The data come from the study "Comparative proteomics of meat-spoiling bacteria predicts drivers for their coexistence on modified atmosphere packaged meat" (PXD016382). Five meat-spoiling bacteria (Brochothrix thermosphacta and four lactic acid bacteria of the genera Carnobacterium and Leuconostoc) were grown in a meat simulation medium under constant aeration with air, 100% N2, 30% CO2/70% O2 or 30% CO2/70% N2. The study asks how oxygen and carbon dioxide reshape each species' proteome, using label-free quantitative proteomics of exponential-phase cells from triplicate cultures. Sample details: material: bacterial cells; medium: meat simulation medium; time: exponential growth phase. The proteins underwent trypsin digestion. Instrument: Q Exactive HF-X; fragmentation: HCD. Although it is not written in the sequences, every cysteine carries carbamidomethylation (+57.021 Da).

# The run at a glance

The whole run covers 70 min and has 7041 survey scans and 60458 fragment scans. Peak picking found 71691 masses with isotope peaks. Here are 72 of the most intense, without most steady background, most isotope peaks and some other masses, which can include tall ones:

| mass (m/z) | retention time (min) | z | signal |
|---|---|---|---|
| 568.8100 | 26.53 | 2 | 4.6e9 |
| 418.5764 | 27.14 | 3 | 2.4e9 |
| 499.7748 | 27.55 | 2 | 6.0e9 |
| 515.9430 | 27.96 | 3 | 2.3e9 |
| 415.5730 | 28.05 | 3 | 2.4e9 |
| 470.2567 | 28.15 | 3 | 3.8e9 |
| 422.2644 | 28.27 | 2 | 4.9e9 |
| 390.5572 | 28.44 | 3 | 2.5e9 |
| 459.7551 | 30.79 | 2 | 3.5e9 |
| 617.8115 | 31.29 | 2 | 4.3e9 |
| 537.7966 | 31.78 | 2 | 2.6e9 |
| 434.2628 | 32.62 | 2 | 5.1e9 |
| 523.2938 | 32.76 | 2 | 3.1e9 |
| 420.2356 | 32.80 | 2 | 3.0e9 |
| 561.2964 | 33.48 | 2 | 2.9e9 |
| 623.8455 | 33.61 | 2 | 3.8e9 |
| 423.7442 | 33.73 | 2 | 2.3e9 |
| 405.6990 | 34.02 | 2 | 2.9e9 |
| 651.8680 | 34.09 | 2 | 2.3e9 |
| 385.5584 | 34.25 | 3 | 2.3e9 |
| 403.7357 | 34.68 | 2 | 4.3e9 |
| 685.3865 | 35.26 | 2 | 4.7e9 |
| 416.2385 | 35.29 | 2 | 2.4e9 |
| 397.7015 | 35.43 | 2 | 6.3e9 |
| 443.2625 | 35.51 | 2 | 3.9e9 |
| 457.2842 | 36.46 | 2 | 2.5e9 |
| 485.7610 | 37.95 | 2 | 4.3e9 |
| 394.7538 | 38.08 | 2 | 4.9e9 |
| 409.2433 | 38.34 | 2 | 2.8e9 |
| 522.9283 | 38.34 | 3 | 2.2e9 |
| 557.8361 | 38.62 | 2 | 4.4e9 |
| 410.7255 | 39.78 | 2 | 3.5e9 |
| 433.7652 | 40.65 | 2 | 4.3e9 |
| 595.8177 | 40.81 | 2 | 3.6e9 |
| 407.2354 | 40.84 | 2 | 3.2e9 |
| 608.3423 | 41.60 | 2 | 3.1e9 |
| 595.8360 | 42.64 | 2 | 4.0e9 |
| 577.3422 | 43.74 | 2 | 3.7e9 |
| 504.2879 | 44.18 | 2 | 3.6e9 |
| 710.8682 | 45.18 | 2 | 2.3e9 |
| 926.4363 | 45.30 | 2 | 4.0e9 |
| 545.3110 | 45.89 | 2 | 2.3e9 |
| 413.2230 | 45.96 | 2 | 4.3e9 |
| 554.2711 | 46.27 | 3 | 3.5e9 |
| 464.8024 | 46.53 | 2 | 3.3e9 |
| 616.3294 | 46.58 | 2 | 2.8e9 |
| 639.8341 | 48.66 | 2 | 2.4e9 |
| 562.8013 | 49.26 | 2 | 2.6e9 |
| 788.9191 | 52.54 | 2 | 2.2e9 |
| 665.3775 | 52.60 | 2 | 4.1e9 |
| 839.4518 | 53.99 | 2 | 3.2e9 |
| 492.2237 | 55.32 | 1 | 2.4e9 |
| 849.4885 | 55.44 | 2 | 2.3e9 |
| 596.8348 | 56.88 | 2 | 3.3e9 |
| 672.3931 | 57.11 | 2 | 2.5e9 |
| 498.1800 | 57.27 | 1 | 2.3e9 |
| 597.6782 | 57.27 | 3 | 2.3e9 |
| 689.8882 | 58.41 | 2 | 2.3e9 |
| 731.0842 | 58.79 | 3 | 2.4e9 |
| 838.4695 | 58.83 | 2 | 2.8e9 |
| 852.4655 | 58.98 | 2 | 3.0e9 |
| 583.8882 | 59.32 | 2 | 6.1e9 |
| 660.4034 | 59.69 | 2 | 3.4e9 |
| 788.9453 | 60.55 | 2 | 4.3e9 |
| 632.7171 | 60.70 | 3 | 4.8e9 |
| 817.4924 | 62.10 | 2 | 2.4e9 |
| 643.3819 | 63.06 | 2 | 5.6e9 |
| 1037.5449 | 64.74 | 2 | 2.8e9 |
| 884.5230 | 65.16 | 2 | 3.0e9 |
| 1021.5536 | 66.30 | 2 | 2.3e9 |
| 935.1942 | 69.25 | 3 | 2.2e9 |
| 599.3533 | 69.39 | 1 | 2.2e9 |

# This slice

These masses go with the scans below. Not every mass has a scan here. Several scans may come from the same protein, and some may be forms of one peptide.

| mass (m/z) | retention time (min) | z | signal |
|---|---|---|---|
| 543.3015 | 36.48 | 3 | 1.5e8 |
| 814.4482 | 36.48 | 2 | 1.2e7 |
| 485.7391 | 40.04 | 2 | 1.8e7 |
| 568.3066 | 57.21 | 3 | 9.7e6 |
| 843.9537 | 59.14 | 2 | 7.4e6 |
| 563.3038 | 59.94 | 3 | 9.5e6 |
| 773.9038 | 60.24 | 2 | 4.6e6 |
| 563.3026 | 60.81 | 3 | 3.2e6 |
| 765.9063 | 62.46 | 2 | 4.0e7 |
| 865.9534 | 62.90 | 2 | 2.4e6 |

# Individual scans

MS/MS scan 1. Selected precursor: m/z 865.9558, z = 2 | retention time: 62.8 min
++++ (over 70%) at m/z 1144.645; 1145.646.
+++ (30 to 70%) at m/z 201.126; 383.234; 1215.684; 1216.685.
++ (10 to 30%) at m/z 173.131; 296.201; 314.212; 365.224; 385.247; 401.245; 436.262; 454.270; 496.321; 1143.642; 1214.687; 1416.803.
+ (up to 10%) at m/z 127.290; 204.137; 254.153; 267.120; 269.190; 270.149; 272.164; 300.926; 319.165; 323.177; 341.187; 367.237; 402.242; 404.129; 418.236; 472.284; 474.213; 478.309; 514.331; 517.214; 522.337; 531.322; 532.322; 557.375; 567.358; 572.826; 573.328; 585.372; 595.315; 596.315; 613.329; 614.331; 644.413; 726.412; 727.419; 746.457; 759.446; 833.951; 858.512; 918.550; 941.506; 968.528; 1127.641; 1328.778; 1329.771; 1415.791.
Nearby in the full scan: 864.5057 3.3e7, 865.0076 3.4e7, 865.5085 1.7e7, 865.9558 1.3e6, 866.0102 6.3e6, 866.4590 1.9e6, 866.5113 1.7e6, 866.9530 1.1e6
Interpretation: [Formyl]-M[Oxidation]NNIDQLVDEIVKR
Reliability: 40%
Source protein: Phosphate propanoyltransferase (BTBSAS_20037, A0A1D2KHY3), if the peptide is right
Annotation: 404.129 b3 | 517.214 b4 | 644.413 y5 | 759.446 y6 | 833.951 parent-CH4SO(2+) | 858.512 y7 | 1214.687 y10

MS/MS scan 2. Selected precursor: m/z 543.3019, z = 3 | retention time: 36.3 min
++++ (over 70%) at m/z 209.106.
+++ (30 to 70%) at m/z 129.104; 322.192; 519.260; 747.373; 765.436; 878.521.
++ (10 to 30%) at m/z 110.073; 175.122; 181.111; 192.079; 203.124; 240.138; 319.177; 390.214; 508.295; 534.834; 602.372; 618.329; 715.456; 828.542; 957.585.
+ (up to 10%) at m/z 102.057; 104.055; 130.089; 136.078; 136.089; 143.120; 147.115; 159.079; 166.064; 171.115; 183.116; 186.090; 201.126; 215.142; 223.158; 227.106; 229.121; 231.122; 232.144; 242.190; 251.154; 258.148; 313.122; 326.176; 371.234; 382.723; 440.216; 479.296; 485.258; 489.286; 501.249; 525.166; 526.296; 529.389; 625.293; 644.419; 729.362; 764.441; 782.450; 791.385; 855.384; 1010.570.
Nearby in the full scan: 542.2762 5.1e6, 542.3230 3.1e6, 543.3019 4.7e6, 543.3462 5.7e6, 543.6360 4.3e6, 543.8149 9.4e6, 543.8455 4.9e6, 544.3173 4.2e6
Interpretation: IKPEVNTVEVEASGR
Reliability: 99%
Source protein: Phosphate propanoyltransferase (BTBSAS_20037, A0A1D2KHY3)
Annotation: 102.057 imm. E | 175.122 y1 | 232.144 y2 | 242.190 b2 | 319.177 y3 | 326.176 internal-PEV | 382.723 b7-H2O(2+) | 390.214 y4 | 501.249 y5-H2O | 519.260 y5 | 618.329 y6 | 729.362 y7-H2O | 747.373 y7 | 764.441 b7-H2O | 782.450 b7 | 1010.570 b9
Probable co-eluting peptide: AHIYLVNTR [z=2] - 209.106 b2 | 322.192 b3 | 485.258 b4 | 489.286 y4 | 602.372 y5 | 765.436 y6 | 878.521 y7

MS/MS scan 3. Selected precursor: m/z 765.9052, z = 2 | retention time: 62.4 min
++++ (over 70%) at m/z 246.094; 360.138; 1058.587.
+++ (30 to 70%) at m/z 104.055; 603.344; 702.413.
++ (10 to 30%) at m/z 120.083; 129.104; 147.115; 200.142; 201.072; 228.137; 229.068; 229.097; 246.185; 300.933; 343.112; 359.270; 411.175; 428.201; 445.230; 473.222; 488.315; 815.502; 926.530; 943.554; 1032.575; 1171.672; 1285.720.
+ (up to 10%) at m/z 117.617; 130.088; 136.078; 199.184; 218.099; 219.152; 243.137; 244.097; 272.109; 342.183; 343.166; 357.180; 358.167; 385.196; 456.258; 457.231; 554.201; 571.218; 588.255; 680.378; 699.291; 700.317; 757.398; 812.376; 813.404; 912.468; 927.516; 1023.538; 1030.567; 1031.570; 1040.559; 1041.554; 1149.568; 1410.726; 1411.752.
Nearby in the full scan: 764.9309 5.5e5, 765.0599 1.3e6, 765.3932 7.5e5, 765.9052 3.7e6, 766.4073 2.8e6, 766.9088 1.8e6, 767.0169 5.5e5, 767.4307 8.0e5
Interpretation: MNNIDQLVDEIVK
Reliability: 99%
Source protein: Phosphate propanoyltransferase (BTBSAS_20037, A0A1D2KHY3)
Annotation: 104.055 imm. M | 129.104 y1-H2O | 130.088 y1-NH3 | 147.115 y1 | 200.142 internal-NI-CO | 218.099 a2 | 228.137 internal-NI | 229.068 b2-NH3 | 229.097 internal-NN | 243.137 internal-EI | 244.097 internal-DQ | 246.094 b2 | 246.185 y2 | 342.183 internal-NNI | 343.112 b3-NH3 | 343.166 internal-NID | 357.180 internal-IDQ | 358.167 internal-DEI | 359.270 y3 | 360.138 b3 | 445.230 a4 | 473.222 b4 | 488.315 y4 | 588.255 b5 | 603.344 y5 | 699.291 b6-NH3 | 702.413 y6 | 757.398 parent-NH3(2+) | 812.376 b7-NH3 | 815.502 y7 | 926.530 y8-NH3 | 943.554 y8 | 1041.554 y9-NH3 | 1058.587 y9 | 1171.672 y10 | 1285.720 y11

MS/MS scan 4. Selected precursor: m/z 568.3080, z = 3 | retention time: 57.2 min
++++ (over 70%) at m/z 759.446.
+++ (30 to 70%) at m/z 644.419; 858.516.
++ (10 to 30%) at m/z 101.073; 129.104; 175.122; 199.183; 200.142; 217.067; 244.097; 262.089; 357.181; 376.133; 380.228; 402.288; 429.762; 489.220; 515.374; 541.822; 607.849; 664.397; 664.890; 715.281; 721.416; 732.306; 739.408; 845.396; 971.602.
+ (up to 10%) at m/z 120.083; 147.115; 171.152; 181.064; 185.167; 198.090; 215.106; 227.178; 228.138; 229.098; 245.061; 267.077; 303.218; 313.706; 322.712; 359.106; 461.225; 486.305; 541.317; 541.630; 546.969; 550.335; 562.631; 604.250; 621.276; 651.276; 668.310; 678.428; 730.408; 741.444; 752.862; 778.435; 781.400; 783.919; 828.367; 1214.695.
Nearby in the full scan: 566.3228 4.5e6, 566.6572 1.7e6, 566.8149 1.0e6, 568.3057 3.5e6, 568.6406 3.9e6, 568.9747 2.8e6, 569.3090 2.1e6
Interpretation: M[Oxidation]NNIDQLVDEIVKR
Reliability: 99%
Source protein: Phosphate propanoyltransferase (BTBSAS_20037, A0A1D2KHY3)
Annotation: 101.073 imm. Q | 175.122 y1 | 198.090 b2-CH4SO | 200.142 internal-NI-CO | 215.106 internal-VD | 228.138 internal-NI | 229.098 internal-NN | 244.097 internal-DQ | 245.061 b2-NH3 | 262.089 b2 | 303.218 y2 | 313.706 y5-H2O(2+) | 322.712 y5(2+) | 357.181 internal-IDQ | 359.106 b3-NH3 | 376.133 b3 | 380.228 y6(2+) | 402.288 y3 | 429.762 y7(2+) | 461.225 a4 | 486.305 y8(2+) | 489.220 b4 | 515.374 y4 | 541.822 y9-NH3(2+) | 546.969 parent-CH4SO(3+) | 550.335 y9(2+) | 562.631 parent-NH3(3+) | 604.250 b5 | 607.849 y10(2+) | 644.419 y5 | 664.397 y11(2+) | 668.310 b6-CH4SO | 715.281 b6-NH3 | 721.416 y12(2+) | 732.306 b6 | 759.446 y6 | 778.435 y13(2+) | 781.400 b7-CH4SO | 828.367 b7-NH3 | 845.396 b7 | 858.516 y7 | 971.602 y8 | 1214.695 y10

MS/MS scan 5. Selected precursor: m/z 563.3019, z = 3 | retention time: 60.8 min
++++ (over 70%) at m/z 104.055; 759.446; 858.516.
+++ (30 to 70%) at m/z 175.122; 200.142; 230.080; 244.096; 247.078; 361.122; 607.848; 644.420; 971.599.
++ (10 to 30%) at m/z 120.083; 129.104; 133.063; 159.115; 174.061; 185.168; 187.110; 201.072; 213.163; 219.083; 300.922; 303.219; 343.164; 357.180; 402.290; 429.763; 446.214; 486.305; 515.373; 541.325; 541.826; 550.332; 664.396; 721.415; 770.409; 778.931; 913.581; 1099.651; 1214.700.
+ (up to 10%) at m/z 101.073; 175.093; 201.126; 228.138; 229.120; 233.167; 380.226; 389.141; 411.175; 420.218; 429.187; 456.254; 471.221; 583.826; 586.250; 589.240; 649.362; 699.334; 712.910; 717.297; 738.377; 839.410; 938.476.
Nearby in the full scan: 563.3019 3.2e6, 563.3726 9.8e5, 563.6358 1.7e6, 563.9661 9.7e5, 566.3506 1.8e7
Compared with scan 4, this peptide measures about 15.02 Da lighter. The peaks in common include scan 4's y7(2+), y8, y8(2+), y9(2+), y10, y10(2+), y11(2+) and y12(2+). Moved by the same mass: scan 4's b2 to 247.078, b3 to 361.122, b5 to 589.240, b6 to 717.297.
Interpretation: MN[Deamidated]NIDQLVDEIVKR
Reliability: 98%
Source protein: Phosphate propanoyltransferase (BTBSAS_20037, A0A1D2KHY3)
Annotation: 101.073 imm. Q | 104.055 imm. M | 175.122 y1 | 185.168 internal-LV-CO | 200.142 internal-NI-CO | 201.126 internal-ID-CO | 213.163 internal-LV | 219.083 a2 | 228.138 internal-NI | 229.120 internal-ID | 230.080 internal-N[Deamidated]N | 244.096 internal-DQ | 247.078 b2 | 303.219 y2 | 343.164 internal-N[Deamidated]NI | 357.180 internal-IDQ | 361.122 b3 | 380.226 y6(2+) | 402.290 y3 | 429.763 y7(2+) | 456.254 internal-DQLV | 486.305 y8(2+) | 515.373 y4 | 541.325 y9-H2O(2+) | 541.826 y9-NH3(2+) | 550.332 y9(2+) | 589.240 b5 | 607.848 y10(2+) | 644.420 y5 | 664.396 y11(2+) | 717.297 b6 | 721.415 y12(2+) | 759.446 y6 | 770.409 y13-NH3(2+) | 778.931 y13(2+) | 858.516 y7 | 971.599 y8 | 1099.651 y9 | 1214.700 y10

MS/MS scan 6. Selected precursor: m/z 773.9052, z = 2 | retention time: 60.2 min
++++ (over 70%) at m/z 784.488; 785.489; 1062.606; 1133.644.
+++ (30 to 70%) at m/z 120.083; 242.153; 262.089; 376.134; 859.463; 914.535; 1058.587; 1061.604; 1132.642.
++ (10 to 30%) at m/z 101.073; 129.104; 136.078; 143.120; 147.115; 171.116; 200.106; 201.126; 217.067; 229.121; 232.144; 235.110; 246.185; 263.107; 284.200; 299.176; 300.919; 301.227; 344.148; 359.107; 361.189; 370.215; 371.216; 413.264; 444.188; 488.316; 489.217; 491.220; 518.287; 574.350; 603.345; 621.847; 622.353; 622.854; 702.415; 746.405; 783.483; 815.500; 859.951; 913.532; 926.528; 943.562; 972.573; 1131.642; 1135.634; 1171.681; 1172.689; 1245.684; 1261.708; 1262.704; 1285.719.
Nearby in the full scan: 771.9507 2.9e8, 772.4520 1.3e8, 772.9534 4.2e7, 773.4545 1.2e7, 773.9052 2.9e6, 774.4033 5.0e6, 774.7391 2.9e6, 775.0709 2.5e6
Relative to scan 3, this peptide measures about 16.00 Da heavier. Shared peaks include scan 3's y4, y5, y6, y7, y8, y9, y10 and y11. Shifted by that mass: that scan's b2 to 262.089, b3 to 376.134, b4 to 489.217.
Interpretation: M[Oxidation]NNIDQLVDEIVK
Reliability: 99%
Source protein: Phosphate propanoyltransferase (BTBSAS_20037, A0A1D2KHY3)
Annotation: 101.073 imm. Q | 129.104 y1-H2O | 147.115 y1 | 246.185 y2 | 262.089 b2 | 359.107 b3-NH3 | 376.134 b3 | 488.316 y4 | 489.217 b4 | 603.345 y5 | 702.415 y6 | 815.500 y7 | 926.528 y8-NH3 | 943.562 y8 | 1058.587 y9 | 1171.681 y10 | 1285.719 y11
Probable co-eluting peptide: NPYSIILLDEIEK [z=2] - 518.287 y4 | 746.405 y6 | 972.573 y8 | 1172.689 y10

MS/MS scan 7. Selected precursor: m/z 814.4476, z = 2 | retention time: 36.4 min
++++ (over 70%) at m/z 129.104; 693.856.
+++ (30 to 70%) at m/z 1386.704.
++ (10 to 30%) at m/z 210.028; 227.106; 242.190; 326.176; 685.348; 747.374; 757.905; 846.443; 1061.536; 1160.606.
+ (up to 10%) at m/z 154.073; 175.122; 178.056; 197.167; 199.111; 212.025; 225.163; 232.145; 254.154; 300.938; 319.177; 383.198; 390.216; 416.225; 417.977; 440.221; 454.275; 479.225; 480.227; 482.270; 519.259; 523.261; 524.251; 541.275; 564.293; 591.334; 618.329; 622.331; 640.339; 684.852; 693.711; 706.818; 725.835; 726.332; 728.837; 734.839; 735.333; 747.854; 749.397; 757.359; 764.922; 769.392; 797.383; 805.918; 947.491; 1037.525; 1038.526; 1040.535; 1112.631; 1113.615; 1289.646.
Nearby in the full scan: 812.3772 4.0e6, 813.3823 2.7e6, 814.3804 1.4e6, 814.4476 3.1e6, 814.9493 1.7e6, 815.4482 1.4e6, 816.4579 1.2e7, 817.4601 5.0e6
Same neutral mass as scan 2, at another charge and at about the same time. Recurring here: scan 2's b2, y1, y2, y3, y4, y5, y6 and y7.
Interpretation: IKPEVNTVEVEASGR
Reliability: 99%
Source protein: Phosphate propanoyltransferase (BTBSAS_20037, A0A1D2KHY3)
Annotation: 175.122 y1 | 199.111 internal-PE-CO | 225.163 b2-NH3 | 227.106 internal-PE | 232.145 y2 | 242.190 b2 | 319.177 y3 | 326.176 internal-PEV | 390.216 y4 | 440.221 internal-PEVN | 454.275 internal-KPEV | 519.259 y5 | 618.329 y6 | 640.339 internal-PEVNTV | 684.852 y13-H2O(2+) | 685.348 y13-NH3(2+) | 693.856 y13(2+) | 747.374 y7 | 749.397 y14-NH3(2+) | 757.905 y14(2+) | 846.443 y8 | 947.491 y9 | 1061.536 y10 | 1160.606 y11 | 1289.646 y12 | 1386.704 y13

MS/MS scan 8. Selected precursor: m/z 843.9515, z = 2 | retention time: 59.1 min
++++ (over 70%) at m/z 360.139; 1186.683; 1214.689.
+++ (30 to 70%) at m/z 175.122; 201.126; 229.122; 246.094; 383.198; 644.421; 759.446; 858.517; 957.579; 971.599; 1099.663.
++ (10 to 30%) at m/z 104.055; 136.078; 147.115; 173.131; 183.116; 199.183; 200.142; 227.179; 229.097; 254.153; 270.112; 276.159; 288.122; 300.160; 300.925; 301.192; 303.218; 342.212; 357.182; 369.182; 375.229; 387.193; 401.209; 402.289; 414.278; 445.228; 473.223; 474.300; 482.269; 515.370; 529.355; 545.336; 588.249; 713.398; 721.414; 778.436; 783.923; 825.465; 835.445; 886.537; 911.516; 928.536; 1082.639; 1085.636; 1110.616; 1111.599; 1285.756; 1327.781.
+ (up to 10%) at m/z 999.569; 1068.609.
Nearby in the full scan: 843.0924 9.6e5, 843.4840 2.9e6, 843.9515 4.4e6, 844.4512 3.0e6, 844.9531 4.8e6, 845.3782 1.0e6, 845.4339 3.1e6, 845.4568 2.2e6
Relative to scan 5, this peptide measures about 1.00 Da lighter. Shared peaks include that scan's y4, y5, y6, y7, y8, y9, y10 and y12(2+). Shifted by that mass, divided by the ion's charge: that scan's b5 to 588.249, y13(2+) to 778.436.
Interpretation: MNNIDQLVDEIVKR
Reliability: 90%
Source protein: Phosphate propanoyltransferase (BTBSAS_20037, A0A1D2KHY3)
Annotation: 104.055 imm. M | 175.122 y1 | 229.097 internal-NN | 246.094 b2 | 303.218 y2 | 357.182 internal-IDQ | 360.139 b3 | 402.289 y3 | 445.228 a4 | 473.223 b4 | 515.370 y4 | 588.249 b5 | 644.421 y5 | 721.414 y12(2+) | 759.446 y6 | 778.436 y13(2+) | 835.445 parent-NH3(2+) | 858.517 y7 | 971.599 y8 | 1082.639 y9-NH3 | 1099.663 y9 | 1214.689 y10 | 1327.781 y11
Probable co-eluting peptide: LDATVTQADLLAVVEK [z=2] - 147.115 y1 | 229.122 b2 | 276.159 y2 | 300.160 b3 | 375.229 y3 | 401.209 b4 | 474.300 y4 | 545.336 y5 | 886.537 y8 | 957.579 y9 | 1085.636 y10 | 1186.683 y11 | 1285.756 y12

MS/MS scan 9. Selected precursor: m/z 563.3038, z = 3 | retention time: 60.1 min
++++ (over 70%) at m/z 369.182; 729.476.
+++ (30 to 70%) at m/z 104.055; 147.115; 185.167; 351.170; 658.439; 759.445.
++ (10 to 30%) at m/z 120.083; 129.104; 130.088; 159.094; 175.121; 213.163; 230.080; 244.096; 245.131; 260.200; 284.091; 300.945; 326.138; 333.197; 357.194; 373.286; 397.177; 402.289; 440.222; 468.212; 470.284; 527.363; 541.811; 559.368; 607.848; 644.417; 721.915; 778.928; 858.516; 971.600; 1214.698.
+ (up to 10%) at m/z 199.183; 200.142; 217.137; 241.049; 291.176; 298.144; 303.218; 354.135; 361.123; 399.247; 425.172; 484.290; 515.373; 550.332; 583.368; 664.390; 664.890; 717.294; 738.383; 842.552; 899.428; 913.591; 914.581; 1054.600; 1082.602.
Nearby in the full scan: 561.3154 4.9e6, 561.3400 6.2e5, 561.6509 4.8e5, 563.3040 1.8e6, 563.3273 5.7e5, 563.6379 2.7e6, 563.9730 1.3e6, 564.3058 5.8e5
Same precursor as scan 5. A modification may sit on another residue here, which would move the fragments between the two sites. Recurring here: scan 5's y6, y7, y8, y9(2+), y10, y10(2+), y11(2+) and y13(2+).
Interpretation: MNN[Deamidated]IDQLVDEIVKR
Reliability: 65%
Close rivals: MN[Deamidated]NIDQLVDEIVKR - 35%
Source protein: Phosphate propanoyltransferase (BTBSAS_20037, A0A1D2KHY3)
Annotation for the first candidate: 104.055 imm. M | 175.121 y1 | 303.218 y2 | 361.123 b3 | 402.289 y3 | 515.373 y4 | 550.332 y9(2+) | 607.848 y10(2+) | 644.417 y5 | 664.390 y11(2+) | 664.890 y11(2+) 13C | 717.294 b6 | 759.445 y6 | 778.928 y13(2+) | 858.516 y7 | 971.600 y8 | 1214.698 y10

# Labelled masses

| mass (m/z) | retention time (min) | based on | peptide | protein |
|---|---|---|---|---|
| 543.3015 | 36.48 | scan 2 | IKPEVNTVEVEASGR | Phosphate propanoyltransferase (A0A1D2KHY3) |
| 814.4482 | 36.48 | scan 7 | IKPEVNTVEVEASGR | Phosphate propanoyltransferase (A0A1D2KHY3) |
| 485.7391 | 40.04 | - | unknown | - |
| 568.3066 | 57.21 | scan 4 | M[Oxidation]NNIDQLVDEIVKR | Phosphate propanoyltransferase (A0A1D2KHY3) |
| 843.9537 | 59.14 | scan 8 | MNNIDQLVDEIVKR | Phosphate propanoyltransferase (A0A1D2KHY3) |
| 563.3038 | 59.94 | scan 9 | MNN[Deamidated]IDQLVDEIVKR (site uncertain) | Phosphate propanoyltransferase (A0A1D2KHY3) |
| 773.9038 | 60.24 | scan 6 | M[Oxidation]NNIDQLVDEIVK | Phosphate propanoyltransferase (A0A1D2KHY3) |
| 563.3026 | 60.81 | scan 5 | MN[Deamidated]NIDQLVDEIVKR | Phosphate propanoyltransferase (A0A1D2KHY3) |
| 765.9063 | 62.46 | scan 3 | MNNIDQLVDEIVK | Phosphate propanoyltransferase (A0A1D2KHY3) |
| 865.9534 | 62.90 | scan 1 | [Formyl]-M[Oxidation]NNIDQLVDEIVKR (only a guess) | Phosphate propanoyltransferase (A0A1D2KHY3), if the peptide is right |

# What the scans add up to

- Scans 2, 3, 4, 5, 6, 7, 8 and 9: 3 peptides of Phosphate propanoyltransferase (BTBSAS_20037, A0A1D2KHY3). These scans cover residues 1-29 of its 211 residues. Scan 1 may belong here too.